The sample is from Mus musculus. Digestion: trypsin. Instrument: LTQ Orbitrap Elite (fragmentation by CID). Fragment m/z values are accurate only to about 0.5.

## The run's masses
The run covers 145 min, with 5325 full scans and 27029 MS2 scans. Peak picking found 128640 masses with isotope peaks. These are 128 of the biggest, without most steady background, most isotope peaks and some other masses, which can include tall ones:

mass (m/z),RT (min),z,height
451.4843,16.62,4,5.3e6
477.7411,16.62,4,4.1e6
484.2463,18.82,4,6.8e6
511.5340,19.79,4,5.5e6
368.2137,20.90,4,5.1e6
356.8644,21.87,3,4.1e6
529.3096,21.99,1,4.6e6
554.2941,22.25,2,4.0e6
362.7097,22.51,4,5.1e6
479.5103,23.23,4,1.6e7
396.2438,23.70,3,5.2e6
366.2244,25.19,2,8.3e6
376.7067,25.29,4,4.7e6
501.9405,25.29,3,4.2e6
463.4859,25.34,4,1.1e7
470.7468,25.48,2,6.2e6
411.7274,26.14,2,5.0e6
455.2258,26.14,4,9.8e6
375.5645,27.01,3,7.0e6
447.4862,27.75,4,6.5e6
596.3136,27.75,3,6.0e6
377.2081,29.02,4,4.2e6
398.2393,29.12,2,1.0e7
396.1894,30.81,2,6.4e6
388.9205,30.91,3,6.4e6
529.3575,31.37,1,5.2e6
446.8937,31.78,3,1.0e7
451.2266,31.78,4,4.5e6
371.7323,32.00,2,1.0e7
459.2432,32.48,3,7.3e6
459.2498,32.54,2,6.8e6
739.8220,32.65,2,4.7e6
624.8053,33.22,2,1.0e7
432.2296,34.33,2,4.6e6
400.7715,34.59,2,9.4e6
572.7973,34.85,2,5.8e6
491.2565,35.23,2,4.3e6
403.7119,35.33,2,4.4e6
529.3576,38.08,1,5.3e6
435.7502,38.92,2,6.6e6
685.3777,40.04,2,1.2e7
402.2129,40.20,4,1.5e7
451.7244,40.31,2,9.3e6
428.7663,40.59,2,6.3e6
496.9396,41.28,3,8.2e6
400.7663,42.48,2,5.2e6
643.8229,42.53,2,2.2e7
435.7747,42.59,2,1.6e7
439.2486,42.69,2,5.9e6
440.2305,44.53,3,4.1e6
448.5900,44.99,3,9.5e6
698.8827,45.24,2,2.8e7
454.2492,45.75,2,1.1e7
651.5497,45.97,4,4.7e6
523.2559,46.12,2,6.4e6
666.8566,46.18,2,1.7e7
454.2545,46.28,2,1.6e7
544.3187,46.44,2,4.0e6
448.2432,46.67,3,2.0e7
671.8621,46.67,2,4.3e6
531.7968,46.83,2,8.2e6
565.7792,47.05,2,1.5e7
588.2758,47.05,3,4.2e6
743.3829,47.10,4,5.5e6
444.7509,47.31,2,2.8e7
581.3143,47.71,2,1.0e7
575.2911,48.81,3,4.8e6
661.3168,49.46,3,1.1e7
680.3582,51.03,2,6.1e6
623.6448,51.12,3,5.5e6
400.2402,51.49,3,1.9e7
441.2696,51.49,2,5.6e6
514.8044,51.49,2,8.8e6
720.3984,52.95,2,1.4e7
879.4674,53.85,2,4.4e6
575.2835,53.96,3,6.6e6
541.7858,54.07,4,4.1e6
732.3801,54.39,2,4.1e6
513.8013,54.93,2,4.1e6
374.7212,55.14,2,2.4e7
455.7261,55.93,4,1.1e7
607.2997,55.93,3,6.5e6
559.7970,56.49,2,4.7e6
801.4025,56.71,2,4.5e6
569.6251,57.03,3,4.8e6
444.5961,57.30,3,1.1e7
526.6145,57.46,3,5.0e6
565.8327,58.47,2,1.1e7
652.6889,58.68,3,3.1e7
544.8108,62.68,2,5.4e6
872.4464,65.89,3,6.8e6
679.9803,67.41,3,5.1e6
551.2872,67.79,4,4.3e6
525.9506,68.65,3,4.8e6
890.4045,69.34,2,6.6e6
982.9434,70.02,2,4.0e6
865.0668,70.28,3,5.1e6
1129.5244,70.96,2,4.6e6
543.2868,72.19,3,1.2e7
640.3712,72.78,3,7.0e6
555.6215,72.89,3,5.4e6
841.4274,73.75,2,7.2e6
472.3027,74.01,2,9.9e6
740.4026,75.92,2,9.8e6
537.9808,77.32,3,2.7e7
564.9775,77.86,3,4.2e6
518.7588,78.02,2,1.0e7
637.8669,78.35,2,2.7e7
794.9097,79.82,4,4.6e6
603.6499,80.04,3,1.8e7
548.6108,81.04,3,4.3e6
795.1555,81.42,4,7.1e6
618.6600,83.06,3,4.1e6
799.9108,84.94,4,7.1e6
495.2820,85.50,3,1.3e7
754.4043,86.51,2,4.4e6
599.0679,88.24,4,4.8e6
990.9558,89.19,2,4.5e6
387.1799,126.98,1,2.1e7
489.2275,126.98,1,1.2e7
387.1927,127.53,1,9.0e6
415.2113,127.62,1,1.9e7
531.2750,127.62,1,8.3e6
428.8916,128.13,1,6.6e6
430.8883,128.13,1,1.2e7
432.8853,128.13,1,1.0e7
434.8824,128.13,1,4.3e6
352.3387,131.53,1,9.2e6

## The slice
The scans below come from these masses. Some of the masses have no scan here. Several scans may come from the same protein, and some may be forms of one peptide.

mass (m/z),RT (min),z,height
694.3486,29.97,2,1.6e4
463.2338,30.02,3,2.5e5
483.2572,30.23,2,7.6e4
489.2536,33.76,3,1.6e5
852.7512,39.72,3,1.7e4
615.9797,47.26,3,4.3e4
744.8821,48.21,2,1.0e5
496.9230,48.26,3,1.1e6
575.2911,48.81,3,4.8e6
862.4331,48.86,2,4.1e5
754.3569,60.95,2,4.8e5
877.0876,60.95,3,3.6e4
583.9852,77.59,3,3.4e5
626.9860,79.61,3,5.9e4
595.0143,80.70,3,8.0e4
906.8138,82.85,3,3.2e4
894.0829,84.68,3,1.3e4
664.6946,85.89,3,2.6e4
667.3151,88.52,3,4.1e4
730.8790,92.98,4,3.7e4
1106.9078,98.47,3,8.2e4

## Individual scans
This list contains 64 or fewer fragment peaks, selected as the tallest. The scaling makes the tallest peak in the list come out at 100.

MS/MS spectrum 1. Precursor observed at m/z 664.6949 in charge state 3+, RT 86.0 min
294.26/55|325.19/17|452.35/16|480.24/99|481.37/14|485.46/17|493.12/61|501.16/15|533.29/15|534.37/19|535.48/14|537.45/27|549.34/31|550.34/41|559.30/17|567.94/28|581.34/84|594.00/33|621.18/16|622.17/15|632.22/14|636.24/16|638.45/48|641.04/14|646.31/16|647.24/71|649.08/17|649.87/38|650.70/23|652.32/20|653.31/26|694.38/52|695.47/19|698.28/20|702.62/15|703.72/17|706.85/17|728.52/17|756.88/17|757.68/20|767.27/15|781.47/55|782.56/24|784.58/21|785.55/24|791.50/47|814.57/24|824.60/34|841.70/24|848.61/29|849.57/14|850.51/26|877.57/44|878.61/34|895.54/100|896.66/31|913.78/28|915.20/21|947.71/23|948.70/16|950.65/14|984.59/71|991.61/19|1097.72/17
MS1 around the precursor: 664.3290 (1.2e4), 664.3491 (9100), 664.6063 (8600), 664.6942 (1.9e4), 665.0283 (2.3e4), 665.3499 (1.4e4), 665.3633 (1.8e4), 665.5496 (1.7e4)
Fragment assignments: {"y2": 294.26, "y4": 480.24, "y5": 581.34, "y6": 694.38, "y7": 781.47, "y8": 895.54, "b4": 485.46, "b7": 784.58, "b9": 984.59, "b9²⁺": 493.12, "b10": 1097.72, "b10²⁺": 549.34, "b12²⁺": 649.87, "b14²⁺": 756.88, "b15²⁺": 785.55, "b12-H2O²⁺": 641.04, "y4 M+1": 481.37, "y6 M+1": 695.47, "y7 M+1": 782.56, "y8 M+1": 896.66}
Peptide matches: {"(+57.02)-AVEKLSVEALNSLTGEFK": "35%", "AVEK(+57.02)LSVEALNSLTGEFK": "25%", "AVE(+57.02)KLSVEALNSLTGEFK": "10%"}
Positional isomers that this scan does not fully resolve.
From: Creatine kinase M-type (Ckm, P07310), if the peptide is right

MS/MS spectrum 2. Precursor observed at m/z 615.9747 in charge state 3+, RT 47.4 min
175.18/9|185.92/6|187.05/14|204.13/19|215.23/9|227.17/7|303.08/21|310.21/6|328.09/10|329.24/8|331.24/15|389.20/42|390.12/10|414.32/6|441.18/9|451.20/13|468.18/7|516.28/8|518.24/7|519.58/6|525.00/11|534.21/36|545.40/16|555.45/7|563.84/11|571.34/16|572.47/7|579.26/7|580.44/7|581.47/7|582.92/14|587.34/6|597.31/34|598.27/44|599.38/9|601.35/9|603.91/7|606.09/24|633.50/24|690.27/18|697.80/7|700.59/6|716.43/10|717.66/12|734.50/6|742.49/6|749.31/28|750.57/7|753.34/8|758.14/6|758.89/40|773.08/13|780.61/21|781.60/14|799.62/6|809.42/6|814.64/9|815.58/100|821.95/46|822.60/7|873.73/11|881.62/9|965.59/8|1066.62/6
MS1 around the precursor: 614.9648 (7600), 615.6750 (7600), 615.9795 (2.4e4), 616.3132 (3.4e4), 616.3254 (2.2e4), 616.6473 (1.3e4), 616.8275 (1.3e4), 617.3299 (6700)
Fragment assignments: {"y2": 204.13, "y5": 534.21, "y6": 633.50, "y7": 780.61, "y8": 881.62, "y8²⁺": 441.18, "y13²⁺": 690.27, "y14²⁺": 758.89, "b2": 331.24, "b3": 468.18, "b6": 749.31, "b8": 965.59, "b9": 1066.62, "b12²⁺": 700.59, "b14²⁺": 821.95, "y2-NH3": 187.05, "y5-H2O": 516.28, "b9-H2O²⁺": 525.00, "b10-H2O²⁺": 598.27, "a2": 303.08, "y7 M+1": 781.60}
Peptide matches: {"(+57.02)-C(+57.02)LHPLASETFVSKDGK": "85%"}
From: Four and a half LIM domains protein 1 (Fhl1, P97447)

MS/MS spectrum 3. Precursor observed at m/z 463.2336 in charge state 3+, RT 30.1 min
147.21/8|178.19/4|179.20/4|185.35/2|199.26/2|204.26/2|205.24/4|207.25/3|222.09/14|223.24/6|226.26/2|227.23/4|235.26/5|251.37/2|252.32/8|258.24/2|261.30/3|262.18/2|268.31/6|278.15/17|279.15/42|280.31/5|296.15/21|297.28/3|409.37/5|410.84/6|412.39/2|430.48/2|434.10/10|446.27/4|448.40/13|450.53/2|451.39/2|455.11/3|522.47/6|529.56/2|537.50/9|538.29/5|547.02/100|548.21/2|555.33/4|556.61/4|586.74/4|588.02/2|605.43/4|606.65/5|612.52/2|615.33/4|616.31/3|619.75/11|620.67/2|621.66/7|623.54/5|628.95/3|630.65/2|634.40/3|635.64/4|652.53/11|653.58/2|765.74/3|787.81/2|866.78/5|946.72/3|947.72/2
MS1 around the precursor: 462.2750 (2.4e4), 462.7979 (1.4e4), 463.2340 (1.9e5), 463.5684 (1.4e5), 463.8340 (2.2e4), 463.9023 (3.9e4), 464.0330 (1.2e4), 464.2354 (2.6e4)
Fragment assignments: {"y1": 147.21, "y3": 409.37, "y4": 537.50, "y5": 652.53, "y6": 765.74, "y7": 866.78, "y7²⁺": 434.10, "y9²⁺": 547.02, "b2": 296.15, "b4": 522.47, "b5": 623.54, "b10²⁺": 621.66, "b2-H2O": 278.15, "a2": 268.31, "y5 M+1": 653.58}
Peptide matches: {"(+57.02)-THPETLDKFDK": "85%"}
From: Myoglobin (Mb, P04247)

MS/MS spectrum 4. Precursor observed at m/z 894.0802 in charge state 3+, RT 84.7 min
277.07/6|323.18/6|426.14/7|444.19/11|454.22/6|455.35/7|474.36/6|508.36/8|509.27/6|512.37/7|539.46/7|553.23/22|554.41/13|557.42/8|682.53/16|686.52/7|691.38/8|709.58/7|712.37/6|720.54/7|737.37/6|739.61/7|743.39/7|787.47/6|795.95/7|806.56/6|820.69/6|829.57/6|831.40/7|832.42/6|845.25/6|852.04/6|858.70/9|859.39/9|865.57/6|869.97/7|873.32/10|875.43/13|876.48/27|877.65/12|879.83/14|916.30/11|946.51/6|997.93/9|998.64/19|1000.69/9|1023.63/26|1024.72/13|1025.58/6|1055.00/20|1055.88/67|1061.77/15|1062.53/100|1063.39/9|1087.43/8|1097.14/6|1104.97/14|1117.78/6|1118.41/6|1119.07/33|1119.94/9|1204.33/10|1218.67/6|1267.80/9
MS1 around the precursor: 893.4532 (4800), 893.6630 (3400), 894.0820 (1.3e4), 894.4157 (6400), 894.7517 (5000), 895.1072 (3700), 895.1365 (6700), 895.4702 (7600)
Fragment assignments: {"y5": 682.53, "y8": 1023.63, "y8²⁺": 512.37, "y11²⁺": 709.58, "y13²⁺": 858.70, "y14²⁺": 916.30, "y15²⁺": 997.93, "y16²⁺": 1055.88, "y17²⁺": 1104.97, "b13²⁺": 829.57, "b20²⁺": 1267.80, "b4-H2O": 454.22, "b5-H2O": 553.23, "b7-H2O": 831.40, "a4": 444.19, "y8 M+1": 1024.72}
Peptide matches: {"ENNNVN(+0.98)YDWIHWAPEDPYKFK": "45%", "ENNNVNYDWIHWAPEDPYKFK picked at isotope +1": "35%", "EN(+0.98)NNVNYDWIHWAPEDPYKFK": "5%"}
From: 1,4-alpha-glucan-branching enzyme (Gbe1, Q9D6Y9)

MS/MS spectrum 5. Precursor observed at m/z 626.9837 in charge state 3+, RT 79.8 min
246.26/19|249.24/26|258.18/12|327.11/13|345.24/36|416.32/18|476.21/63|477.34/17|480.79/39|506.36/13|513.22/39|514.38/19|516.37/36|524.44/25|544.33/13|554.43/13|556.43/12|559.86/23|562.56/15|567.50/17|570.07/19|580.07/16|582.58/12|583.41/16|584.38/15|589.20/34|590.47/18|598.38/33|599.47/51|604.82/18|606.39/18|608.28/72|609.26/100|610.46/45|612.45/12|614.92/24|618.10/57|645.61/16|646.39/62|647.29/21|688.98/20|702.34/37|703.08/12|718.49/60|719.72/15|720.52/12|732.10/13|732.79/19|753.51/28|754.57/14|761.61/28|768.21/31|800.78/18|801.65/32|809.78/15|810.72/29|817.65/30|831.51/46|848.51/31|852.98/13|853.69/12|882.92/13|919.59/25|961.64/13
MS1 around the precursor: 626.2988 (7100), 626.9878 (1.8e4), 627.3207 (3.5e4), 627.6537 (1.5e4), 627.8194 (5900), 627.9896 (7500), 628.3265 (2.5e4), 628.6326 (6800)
Fragment assignments: {"y2": 246.26, "y3": 345.24, "y4": 476.21, "y5": 589.20, "y6": 646.39, "y7": 761.61, "y8": 848.51, "y9": 919.59, "b5": 718.49, "b6": 831.51, "b7²⁺": 480.79, "b8²⁺": 516.37, "b9²⁺": 559.86, "b12²⁺": 702.34, "b13²⁺": 768.21, "b14²⁺": 817.65, "b15²⁺ or y15-H2O²⁺": 852.98, "y4 M+1": 477.34, "y6 M+1": 647.29}
Peptide matches: {"RFDE(+57.02)ILEASDGIMVAR": "40%", "(+57.02)-RFDEILEASDGIMVAR": "30%"}
Positional isomers that this scan does not fully resolve.
From: Pyruvate kinase PKM (Pkm, P52480), if the peptide is right

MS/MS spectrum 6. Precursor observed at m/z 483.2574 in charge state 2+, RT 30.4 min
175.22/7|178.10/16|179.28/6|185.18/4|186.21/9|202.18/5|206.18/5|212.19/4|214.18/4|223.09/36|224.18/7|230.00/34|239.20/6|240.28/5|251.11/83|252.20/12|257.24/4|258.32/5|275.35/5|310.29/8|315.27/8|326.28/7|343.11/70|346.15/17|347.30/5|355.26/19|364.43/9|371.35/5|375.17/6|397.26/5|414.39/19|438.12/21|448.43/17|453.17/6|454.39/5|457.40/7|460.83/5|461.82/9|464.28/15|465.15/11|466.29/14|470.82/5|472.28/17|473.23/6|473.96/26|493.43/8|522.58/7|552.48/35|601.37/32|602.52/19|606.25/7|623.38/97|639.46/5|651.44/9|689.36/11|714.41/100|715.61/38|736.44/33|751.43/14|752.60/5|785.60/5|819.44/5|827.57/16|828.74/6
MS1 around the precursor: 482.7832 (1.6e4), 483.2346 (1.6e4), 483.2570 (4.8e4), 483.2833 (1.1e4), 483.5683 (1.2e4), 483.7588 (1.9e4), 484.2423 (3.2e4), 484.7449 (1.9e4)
Fragment assignments: {"y2": 310.29, "y4": 552.48, "y5": 623.38, "y6": 736.44, "b2": 230.00, "b3": 343.11, "b4": 414.39, "b7": 819.44, "y3-NH3": 464.28, "y5-NH3": 606.25, "b2-H2O": 212.19, "b3-NH3": 326.28, "b4-NH3": 397.26, "b6-NH3": 639.46, "a2": 202.18, "a3": 315.27}
Peptide matches: {"NDIAAK(+43.01)YK": "90%"}
From: Myoglobin (Mb, P04247)

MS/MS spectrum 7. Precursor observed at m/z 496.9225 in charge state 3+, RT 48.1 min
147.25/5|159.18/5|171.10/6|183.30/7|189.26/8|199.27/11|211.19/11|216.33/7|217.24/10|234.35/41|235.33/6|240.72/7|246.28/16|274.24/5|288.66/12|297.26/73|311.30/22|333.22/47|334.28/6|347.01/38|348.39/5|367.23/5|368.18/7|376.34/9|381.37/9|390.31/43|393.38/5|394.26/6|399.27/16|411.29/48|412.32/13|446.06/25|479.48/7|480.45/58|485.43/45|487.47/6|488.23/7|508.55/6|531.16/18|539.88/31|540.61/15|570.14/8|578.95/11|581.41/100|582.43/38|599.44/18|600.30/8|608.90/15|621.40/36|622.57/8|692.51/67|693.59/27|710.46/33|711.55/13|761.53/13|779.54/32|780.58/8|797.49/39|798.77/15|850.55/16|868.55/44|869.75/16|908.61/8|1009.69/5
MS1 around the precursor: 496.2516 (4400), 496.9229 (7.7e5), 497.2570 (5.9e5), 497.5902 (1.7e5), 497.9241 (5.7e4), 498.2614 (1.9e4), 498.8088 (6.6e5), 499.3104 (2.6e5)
Fragment assignments: {"y1": 147.25, "y2": 234.35, "y3": 333.22, "y4": 480.45, "y4²⁺": 240.72, "y5": 581.41, "y6": 710.46, "y7": 797.49, "y7²⁺": 399.27, "y8": 868.55, "y10²⁺": 539.88, "b2": 274.24, "b3": 411.29, "b5": 621.40, "b5²⁺": 311.30, "b6": 692.51, "b6²⁺": 347.01, "b7": 779.54, "b7²⁺": 390.31, "b8": 908.61, "b9": 1009.69, "b10²⁺": 578.95, "y2-H2O": 216.33, "y2-NH3": 217.24, "y8-H2O": 850.55, "y11-H2O²⁺": 599.44, "b7-H2O²⁺": 381.37, "b8-H2O²⁺": 446.06, "b10-H2O²⁺": 570.14, "a2": 246.28, "b3 M+1": 412.32, "y5 M+1": 582.43, "b5 M+1": 622.57, "b6 M+1": 693.59, "y6 M+1": 711.55, "b7 M+1": 780.58}
Peptide matches: {"C(+57.02)LHPLASETFVSK": "99%"}
From: Four and a half LIM domains protein 1 (Fhl1, P97447)

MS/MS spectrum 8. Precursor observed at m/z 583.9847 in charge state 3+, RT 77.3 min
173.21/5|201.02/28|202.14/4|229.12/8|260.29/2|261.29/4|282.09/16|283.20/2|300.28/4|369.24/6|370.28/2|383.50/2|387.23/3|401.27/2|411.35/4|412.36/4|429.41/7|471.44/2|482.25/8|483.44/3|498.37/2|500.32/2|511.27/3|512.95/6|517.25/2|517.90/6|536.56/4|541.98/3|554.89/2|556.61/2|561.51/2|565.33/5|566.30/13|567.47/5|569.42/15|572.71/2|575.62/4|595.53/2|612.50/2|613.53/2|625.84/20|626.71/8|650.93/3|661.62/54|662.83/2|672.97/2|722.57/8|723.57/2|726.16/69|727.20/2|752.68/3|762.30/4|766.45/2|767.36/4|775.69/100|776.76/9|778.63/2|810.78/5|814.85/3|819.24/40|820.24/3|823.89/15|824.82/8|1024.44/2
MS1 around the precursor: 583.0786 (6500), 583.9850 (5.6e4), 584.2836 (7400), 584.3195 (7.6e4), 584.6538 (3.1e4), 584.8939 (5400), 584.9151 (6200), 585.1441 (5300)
Fragment assignments: {"y4": 536.56, "y6": 722.57, "y10²⁺": 569.42, "y11²⁺": 625.84, "y12²⁺": 661.62, "y13²⁺": 726.16, "y14²⁺": 775.69, "y15²⁺": 819.24, "b2": 201.02, "b3": 300.28, "b4": 429.41, "b5": 500.32, "b4-H2O": 411.35, "a2": 173.21, "y6 M+1": 723.57}
Peptide matches: {"LSVEALNSLTGEFK(+57.02)GK": "50%", "LSVEALNSLTGEFKGK(+57.02)": "15%"}
Positional isomers that this scan does not fully resolve.
From: Creatine kinase M-type (Ckm, P07310), if the peptide is right

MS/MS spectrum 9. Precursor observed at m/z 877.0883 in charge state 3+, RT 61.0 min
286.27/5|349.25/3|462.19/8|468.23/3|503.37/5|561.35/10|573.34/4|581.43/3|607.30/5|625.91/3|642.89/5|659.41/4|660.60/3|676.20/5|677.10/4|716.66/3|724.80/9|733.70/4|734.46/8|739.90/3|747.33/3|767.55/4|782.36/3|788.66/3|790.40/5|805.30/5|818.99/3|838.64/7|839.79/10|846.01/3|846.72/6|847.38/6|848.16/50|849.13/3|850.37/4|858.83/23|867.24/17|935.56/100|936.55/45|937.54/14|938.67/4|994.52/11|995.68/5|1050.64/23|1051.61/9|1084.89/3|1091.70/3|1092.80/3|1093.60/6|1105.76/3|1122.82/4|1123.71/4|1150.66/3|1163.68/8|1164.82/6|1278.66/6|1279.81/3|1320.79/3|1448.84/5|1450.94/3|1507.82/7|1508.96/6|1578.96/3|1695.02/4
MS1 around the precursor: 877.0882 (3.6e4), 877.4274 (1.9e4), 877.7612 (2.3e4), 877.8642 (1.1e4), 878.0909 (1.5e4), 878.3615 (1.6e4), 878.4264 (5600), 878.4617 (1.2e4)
Fragment assignments: {"y3": 349.25, "y4": 462.19, "y5": 561.35, "y8": 935.56, "y9": 1050.64, "y10": 1163.68, "y11": 1278.66, "y14": 1507.82, "y19²⁺": 1093.60, "y20²⁺": 1150.66, "b5": 581.43, "b15²⁺": 848.16, "b13-H2O²⁺": 724.80, "b15-NH3²⁺": 839.79, "y8 M+1": 936.55, "y9 M+1": 1051.61, "y10 M+1": 1164.82, "y11 M+1": 1279.81, "y14 M+1": 1508.96}
Peptide matches: {"TDLNHENLK(+57.02)GGDDLDPNYVLSSR": "55%", "TDLNHENLKGGD(+57.02)DLDPNYVLSSR": "5%", "TDLNHE(+57.02)NLKGGDDLDPNYVLSSR": "5%", "TDLNH(+57.02)ENLKGGDDLDPNYVLSSR": "5%"}
Positional isomers that this scan does not fully resolve.
From: Creatine kinase M-type (Ckm, P07310), if the peptide is right

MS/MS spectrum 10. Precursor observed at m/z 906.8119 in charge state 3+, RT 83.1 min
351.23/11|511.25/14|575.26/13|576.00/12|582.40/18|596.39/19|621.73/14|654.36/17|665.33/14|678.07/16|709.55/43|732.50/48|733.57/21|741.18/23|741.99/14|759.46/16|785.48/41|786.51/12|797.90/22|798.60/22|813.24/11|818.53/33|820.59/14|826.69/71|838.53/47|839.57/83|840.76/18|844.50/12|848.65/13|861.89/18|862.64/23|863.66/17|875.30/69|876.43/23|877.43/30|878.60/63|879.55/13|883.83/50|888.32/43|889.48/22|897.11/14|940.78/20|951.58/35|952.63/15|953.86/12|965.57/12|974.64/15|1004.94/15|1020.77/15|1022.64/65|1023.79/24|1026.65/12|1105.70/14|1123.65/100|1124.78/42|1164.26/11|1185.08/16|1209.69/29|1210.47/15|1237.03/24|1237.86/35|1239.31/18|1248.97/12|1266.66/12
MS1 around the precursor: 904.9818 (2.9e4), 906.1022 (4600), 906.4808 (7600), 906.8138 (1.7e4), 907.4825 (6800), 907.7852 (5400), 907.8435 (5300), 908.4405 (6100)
Fragment assignments: {"y6": 709.55, "y7": 838.53, "y8": 951.58, "y9": 1022.64, "y10": 1123.65, "y15²⁺": 826.69, "b4": 351.23, "b5": 511.25, "b6": 582.40, "b8": 818.53, "b9": 965.57, "b12": 1266.66, "b15²⁺": 797.90, "b16²⁺": 848.65, "b17²⁺": 883.83, "b18²⁺": 940.78, "y10-H2O": 1105.70, "b14-H2O²⁺": 732.50, "b16-H2O²⁺": 839.57, "b22-H2O²⁺": 1164.26, "y8 M+1": 952.63, "y9 M+1": 1023.79, "y10 M+1": 1124.78}
Peptide matches: {"AAAHC(+57.02)AHVFTTVSQITAIEAQHLLK picked at isotope +1": "90%"}
From: Glycogen [starch] synthase, muscle (Gys1, Q9Z1E4)

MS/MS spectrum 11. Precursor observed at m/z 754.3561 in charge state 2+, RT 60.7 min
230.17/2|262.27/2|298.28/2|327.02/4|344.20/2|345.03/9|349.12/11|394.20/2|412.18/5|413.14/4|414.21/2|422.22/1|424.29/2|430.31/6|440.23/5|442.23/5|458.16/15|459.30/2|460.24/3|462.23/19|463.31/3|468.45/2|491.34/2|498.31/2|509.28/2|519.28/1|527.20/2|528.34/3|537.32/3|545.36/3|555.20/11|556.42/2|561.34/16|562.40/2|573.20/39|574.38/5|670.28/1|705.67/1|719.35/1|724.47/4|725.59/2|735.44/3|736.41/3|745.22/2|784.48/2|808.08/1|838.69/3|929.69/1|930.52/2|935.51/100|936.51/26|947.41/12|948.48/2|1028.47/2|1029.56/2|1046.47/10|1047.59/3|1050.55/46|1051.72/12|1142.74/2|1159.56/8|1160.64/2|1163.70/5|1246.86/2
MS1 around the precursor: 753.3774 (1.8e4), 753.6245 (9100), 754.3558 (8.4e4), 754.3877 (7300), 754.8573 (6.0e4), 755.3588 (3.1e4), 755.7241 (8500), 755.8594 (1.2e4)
Fragment assignments: {"y2": 262.27, "y3": 349.12, "y4": 462.23, "y5": 561.34, "y6": 724.47, "y8": 935.51, "y9": 1050.55, "y10": 1163.70, "b3": 230.17, "b4": 345.03, "b5": 458.16, "b6": 573.20, "b7": 670.28, "b9": 947.41, "b10": 1046.47, "b11": 1159.56, "b4-H2O": 327.02, "b5-H2O": 440.23, "b6-H2O": 555.20, "b10-H2O": 1028.47, "b10-NH3": 1029.56, "a5": 430.31, "a6": 545.36, "b5 M+1": 459.30, "y4 M+1": 463.31, "y5 M+1": 562.40, "b6 M+1": 574.38, "y6 M+1": 725.59, "y8 M+1": 936.51, "b9 M+1": 948.48, "b10 M+1": 1047.59, "y9 M+1": 1051.72, "b11 M+1": 1160.64}
Peptide matches: {"GGDDLDPNYVLSSR": "99%"}
From: Creatine kinase M-type (Ckm, P07310) (or a close relative)

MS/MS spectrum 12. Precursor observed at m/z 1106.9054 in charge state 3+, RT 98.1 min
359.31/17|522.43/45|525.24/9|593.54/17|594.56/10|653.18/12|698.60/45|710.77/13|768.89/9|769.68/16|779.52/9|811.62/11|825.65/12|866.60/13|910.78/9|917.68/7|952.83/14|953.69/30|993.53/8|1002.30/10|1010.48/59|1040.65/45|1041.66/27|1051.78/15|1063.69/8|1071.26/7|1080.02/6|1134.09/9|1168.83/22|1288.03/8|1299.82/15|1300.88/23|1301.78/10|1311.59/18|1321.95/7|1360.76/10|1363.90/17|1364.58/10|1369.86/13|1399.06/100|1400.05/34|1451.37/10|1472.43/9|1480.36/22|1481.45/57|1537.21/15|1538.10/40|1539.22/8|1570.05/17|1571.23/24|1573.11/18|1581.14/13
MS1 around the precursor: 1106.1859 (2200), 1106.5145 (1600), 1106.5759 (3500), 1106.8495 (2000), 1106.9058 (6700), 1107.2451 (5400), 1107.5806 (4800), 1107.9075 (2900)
Fragment assignments: {"y3": 359.31, "y4": 522.43, "y5": 593.54, "y7": 779.52, "y8": 866.60, "y9": 953.69, "y10": 1040.65, "y11": 1168.83, "y12": 1299.82, "y25²⁺": 1311.59, "y26²⁺": 1360.76, "b8": 698.60, "b17²⁺": 825.65, "b21²⁺": 1010.48, "b28²⁺": 1363.90, "b32²⁺": 1573.11, "b29²⁺ or y13": 1399.06, "y10 M+1": 1041.66}
Peptide matches: {"AALSAGKVPPETIDSVIVGN(+0.98)VMQSSSDAAYLAR": "20%", "AALSAGKVPPETIDSVIVGNVMQSSSDAAYLAR picked at isotope +1": "15%"}
Deamidation and a 13C precursor both add about 1 Da.
From: 3-ketoacyl-CoA thiolase, mitochondrial (Acaa2, Q8BWT1), if the peptide is right

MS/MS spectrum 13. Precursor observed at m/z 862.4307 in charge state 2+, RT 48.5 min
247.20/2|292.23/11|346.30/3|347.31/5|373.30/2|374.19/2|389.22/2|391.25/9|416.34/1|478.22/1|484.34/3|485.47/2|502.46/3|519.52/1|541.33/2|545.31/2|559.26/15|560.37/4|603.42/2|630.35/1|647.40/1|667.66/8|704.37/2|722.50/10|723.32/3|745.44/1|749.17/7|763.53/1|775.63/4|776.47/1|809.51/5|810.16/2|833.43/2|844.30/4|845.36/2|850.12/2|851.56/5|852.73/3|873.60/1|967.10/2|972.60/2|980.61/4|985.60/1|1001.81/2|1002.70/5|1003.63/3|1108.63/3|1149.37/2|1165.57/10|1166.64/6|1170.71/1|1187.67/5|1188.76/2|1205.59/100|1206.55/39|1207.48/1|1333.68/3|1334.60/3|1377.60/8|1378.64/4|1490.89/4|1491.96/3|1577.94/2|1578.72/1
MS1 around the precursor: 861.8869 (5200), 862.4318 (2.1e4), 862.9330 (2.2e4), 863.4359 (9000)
Fragment assignments: {"y3": 347.31, "y5": 559.26, "y6": 722.50, "y7": 851.56, "y8": 980.61, "y9": 1108.63, "y10": 1205.59, "y10²⁺": 603.42, "y11": 1333.68, "y11²⁺": 667.66, "y12²⁺": 749.17, "b3": 391.25, "b8": 1002.70, "b9": 1165.57, "b11": 1377.60, "b12": 1490.89, "y5-H2O": 541.33, "y7-H2O": 833.43, "y10-H2O": 1187.67, "b4-NH3": 502.46, "y5 M+1": 560.37, "y6 M+1": 723.32, "y7 M+1": 852.73, "b8 M+1": 1003.63, "b9 M+1": 1166.64, "y10-H2O M+1": 1188.76, "y10 M+1": 1206.55, "y11 M+1": 1334.60, "b11 M+1": 1378.64, "b12 M+1": 1491.96}
Peptide matches: {"LNYKPQEEYPDLSK": "99%"}
From: Creatine kinase M-type (Ckm, P07310)

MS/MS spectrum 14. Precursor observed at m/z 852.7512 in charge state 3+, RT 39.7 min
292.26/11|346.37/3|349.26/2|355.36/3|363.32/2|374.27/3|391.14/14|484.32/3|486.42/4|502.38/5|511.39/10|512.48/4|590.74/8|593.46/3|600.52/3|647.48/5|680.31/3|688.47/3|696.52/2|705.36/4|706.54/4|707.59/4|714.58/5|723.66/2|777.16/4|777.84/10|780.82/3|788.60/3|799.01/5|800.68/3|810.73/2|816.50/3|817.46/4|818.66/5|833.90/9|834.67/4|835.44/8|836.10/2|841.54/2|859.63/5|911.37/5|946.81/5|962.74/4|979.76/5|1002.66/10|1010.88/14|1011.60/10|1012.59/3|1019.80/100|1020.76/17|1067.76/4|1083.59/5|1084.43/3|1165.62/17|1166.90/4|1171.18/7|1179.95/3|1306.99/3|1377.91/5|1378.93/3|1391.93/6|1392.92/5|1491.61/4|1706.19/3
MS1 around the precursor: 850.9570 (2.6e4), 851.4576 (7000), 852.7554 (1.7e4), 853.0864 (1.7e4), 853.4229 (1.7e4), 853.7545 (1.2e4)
Relative to scan 13, the neutral mass is about 832.38 Da heavier. Recurring here: that scan's b3, b8 and b11. Shifted by that mass, divided by the ion's charge: scan 13's y3 to 1179.95 (y10 here), y5 to 1391.93 (y12 here), y10²⁺ to 1019.80 (y17²⁺ here).
Fragment assignments: {"y3": 349.26, "y4": 486.42, "y5": 600.52, "y6": 714.58, "y8": 979.76, "y10": 1179.95, "y10²⁺": 590.74, "y12": 1391.93, "y17²⁺": 1019.80, "b3": 391.14, "b8": 1002.66, "b11": 1377.91, "b14": 1706.19, "y17-H2O²⁺": 1010.88, "a3": 363.32, "b11 M+1": 1378.93, "y12 M+1": 1392.92}
Peptide matches: {"LNYKPQEEYPDLSKHNNHMAK": "99%"}
From: Creatine kinase M-type (Ckm, P07310)

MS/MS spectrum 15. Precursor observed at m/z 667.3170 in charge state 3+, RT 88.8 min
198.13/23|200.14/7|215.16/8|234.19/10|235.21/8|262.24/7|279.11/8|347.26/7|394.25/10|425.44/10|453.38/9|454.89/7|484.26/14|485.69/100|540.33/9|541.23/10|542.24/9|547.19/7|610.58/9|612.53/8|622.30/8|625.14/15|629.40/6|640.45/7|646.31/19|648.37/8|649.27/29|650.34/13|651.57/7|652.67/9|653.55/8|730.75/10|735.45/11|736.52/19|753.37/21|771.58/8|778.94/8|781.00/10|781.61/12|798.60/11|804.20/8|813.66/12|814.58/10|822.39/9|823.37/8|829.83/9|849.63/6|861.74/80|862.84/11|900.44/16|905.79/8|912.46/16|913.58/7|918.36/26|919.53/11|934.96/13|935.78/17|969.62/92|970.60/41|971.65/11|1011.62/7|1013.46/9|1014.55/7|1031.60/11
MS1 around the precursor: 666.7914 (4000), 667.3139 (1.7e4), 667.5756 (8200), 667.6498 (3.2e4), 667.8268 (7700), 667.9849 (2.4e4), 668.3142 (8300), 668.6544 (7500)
Fragment assignments: {"y2": 234.19, "y3": 347.26, "y4": 484.26, "y5": 612.53, "y8": 969.62, "y8²⁺": 485.69, "y12²⁺": 730.75, "y13²⁺": 804.20, "y14²⁺": 861.74, "y15²⁺": 934.96, "b2": 279.11, "b3": 394.25, "b4": 541.23, "b7": 918.36, "b8": 1031.60, "b6-H2O": 753.37, "b7-H2O": 900.44, "b8-H2O": 1013.46, "b10-H2O²⁺": 629.40, "b7 M+1": 919.53, "y8 M+1": 970.60, "b8-H2O M+1": 1014.55}
Peptide matches: {"MM(+15.99)DFETFLPM(+15.99)LQHISK": "95%", "M(+15.99)MDFETFLPM(+15.99)LQHISK": "5%"}
Positional isomers that this scan does not fully resolve.
From: Myosin light chain 3 (Myl3, P09542)

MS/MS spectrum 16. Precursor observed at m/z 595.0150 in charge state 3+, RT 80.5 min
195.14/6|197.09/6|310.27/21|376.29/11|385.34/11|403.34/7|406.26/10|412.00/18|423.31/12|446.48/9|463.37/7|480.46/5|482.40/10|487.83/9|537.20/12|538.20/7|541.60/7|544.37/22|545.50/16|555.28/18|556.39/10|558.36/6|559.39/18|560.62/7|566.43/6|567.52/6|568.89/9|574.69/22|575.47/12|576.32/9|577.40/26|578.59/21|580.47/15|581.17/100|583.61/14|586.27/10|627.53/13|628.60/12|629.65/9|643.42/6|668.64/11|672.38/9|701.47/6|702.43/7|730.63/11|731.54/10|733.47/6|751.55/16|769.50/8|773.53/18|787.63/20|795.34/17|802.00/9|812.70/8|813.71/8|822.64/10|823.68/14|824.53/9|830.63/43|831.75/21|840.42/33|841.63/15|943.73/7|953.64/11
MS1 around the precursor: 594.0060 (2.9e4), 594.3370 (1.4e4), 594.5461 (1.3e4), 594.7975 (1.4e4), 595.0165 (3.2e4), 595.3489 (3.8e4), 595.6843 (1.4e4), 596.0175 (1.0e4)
Fragment assignments: {"y4": 559.39, "y5": 672.38, "y6": 773.53, "y7": 830.63, "y8": 943.73, "y10²⁺": 558.36, "y15²⁺": 823.68, "b2": 195.14, "b5": 555.28, "b7": 769.50, "b7²⁺": 385.34, "b8": 840.42, "b9": 953.64, "b14²⁺": 733.47, "y8-H2O²⁺": 463.37, "b5-H2O": 537.20, "y7 M+1": 831.75}
Peptide matches: {"HGC(+57.02)TVLTALGTILKK(+43.01)K": "75%", "HGC(+57.02)TVLTALGTILK(+43.01)KK": "15%"}
Positional isomers that this scan does not fully resolve.
From: Myoglobin (Mb, P04247)

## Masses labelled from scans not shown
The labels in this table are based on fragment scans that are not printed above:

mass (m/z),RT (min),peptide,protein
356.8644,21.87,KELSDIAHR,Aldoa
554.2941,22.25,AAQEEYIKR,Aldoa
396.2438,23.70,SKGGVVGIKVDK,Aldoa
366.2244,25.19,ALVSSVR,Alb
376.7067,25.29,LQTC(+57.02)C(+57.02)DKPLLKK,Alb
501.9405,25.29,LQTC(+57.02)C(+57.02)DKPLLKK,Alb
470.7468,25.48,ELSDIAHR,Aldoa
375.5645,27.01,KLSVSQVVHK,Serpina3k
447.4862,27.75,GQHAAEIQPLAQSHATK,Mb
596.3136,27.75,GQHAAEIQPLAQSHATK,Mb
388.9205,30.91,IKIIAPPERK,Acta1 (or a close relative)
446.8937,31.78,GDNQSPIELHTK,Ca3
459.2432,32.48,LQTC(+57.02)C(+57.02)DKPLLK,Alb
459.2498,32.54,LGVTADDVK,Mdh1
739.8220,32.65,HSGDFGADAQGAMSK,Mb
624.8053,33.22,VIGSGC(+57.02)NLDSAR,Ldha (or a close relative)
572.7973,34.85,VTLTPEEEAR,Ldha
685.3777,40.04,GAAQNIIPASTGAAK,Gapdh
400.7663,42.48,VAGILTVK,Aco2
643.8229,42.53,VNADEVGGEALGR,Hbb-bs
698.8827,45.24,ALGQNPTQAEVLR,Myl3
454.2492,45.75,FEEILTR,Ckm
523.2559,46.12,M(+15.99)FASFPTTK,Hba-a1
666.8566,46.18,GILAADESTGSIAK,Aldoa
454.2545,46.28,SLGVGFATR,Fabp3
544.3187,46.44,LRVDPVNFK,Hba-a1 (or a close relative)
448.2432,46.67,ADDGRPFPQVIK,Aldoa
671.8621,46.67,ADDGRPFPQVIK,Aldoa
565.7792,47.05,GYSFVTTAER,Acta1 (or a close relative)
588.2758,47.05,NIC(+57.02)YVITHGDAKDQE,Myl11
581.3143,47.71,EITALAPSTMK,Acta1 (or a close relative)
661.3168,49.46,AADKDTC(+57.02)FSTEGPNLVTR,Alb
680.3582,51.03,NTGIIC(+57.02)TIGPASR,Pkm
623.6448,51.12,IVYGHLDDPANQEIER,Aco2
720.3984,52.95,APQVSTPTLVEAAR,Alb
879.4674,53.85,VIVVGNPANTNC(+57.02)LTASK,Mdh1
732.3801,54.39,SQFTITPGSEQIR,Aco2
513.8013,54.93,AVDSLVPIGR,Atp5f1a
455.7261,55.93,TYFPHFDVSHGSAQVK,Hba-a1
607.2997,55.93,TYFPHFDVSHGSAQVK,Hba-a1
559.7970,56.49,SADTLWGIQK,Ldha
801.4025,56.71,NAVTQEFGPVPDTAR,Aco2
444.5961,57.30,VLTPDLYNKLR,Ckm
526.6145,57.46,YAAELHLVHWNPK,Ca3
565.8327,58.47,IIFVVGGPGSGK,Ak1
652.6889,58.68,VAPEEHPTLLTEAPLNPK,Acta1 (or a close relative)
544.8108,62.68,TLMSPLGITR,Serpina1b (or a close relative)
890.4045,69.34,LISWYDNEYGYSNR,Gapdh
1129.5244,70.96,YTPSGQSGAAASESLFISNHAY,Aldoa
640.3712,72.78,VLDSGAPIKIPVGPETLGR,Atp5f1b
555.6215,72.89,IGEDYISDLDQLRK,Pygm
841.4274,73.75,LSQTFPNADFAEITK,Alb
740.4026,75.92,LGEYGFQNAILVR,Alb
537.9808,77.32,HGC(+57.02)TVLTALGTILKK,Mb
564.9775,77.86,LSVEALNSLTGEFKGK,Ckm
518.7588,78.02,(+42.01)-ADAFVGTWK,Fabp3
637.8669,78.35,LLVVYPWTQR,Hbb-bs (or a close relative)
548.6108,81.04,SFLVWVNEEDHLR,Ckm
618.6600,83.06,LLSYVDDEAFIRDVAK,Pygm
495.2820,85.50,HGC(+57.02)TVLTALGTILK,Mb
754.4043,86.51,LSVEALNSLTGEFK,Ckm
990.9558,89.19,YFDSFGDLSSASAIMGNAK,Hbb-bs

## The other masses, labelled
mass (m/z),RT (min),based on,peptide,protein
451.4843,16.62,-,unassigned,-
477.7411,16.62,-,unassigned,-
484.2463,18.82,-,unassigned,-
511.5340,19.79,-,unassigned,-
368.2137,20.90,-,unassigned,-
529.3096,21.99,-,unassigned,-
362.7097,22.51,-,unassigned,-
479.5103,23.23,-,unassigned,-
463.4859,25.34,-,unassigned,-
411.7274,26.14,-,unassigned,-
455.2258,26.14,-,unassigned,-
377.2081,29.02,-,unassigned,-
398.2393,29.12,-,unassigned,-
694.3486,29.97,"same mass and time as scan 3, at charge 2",(+57.02)-THPETLDKFDK,Mb
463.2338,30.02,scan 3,(+57.02)-THPETLDKFDK,Mb
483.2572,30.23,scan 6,NDIAAK(+43.01)YK,Mb
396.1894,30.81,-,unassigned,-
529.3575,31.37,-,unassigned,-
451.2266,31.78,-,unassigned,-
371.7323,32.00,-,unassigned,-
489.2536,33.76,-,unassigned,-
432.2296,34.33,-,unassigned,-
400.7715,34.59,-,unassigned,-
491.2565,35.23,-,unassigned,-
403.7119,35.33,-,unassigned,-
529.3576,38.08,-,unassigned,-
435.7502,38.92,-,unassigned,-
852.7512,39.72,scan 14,LNYKPQEEYPDLSKHNNHMAK,Ckm
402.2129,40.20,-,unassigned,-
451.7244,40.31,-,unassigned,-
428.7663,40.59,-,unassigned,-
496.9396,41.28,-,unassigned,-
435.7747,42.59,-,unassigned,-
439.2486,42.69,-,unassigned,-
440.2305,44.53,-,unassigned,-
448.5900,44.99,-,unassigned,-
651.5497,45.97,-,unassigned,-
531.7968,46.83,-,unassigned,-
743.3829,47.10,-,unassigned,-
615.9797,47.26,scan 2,(+57.02)-C(+57.02)LHPLASETFVSKDGK,Fhl1
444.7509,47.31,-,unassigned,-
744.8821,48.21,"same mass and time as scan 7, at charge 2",C(+57.02)LHPLASETFVSK,Fhl1
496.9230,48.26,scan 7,C(+57.02)LHPLASETFVSK,Fhl1
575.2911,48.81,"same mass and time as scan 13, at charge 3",LNYKPQEEYPDLSK,Ckm
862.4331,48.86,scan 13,LNYKPQEEYPDLSK,Ckm
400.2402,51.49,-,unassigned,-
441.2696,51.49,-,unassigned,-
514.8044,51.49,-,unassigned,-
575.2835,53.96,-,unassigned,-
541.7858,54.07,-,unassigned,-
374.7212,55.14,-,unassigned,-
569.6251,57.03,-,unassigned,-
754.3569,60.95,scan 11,GGDDLDPNYVLSSR,Ckm (or a close relative)
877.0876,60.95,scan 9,TDLNHENLK(+57.02)GGDDLDPNYVLSSR (uncertain),"Ckm, if the peptide is right"
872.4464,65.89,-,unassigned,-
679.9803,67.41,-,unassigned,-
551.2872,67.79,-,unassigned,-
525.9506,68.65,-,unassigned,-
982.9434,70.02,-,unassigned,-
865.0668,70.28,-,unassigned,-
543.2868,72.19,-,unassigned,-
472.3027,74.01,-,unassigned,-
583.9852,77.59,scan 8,LSVEALNSLTGEFK(+57.02)GK (uncertain),"Ckm, if the peptide is right"
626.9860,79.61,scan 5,RFDE(+57.02)ILEASDGIMVAR (only a guess),"Pkm, if the peptide is right"
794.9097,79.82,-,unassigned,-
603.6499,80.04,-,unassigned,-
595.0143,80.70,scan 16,HGC(+57.02)TVLTALGTILKK(+43.01)K (site uncertain),Mb
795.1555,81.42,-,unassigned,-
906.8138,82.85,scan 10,AAAHC(+57.02)AHVFTTVSQITAIEAQHLLK picked at isotope +1,Gys1
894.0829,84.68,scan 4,ENNNVN(+0.98)YDWIHWAPEDPYKFK (modification uncertain),Gbe1
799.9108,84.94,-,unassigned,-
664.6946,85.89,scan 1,(+57.02)-AVEKLSVEALNSLTGEFK (only a guess),"Ckm, if the peptide is right"
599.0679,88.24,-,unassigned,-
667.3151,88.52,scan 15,MM(+15.99)DFETFLPM(+15.99)LQHISK (site uncertain),Myl3
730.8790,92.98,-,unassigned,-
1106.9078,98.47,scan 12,AALSAGKVPPETIDSVIVGN(+0.98)VMQSSSDAAYLAR (only a guess),"Acaa2, if the peptide is right"
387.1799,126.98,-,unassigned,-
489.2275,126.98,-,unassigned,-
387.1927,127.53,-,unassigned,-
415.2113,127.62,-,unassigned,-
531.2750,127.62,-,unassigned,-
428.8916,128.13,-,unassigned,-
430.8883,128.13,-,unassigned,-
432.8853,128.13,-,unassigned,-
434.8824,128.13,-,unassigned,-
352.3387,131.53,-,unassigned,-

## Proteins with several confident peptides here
- Scans 2 and 7: 2 peptides of Four and a half LIM domains protein 1 (Fhl1, P97447). These scans cover residues 71-86 of its 280 residues.
- Scans 3, 6 and 16: 3 peptides of Myoglobin (Mb, P04247). These scans cover residues 36-46, 65-80 and 141-148 of its 154 residues.
- Scans 11, 13 and 14: 3 peptides of Creatine kinase M-type (Ckm, P07310). These scans cover residues 12-32 and 117-130 of its 381 residues. 1 of the peptides could also come from a close relative. Scans 1, 8 and 9 may belong here too.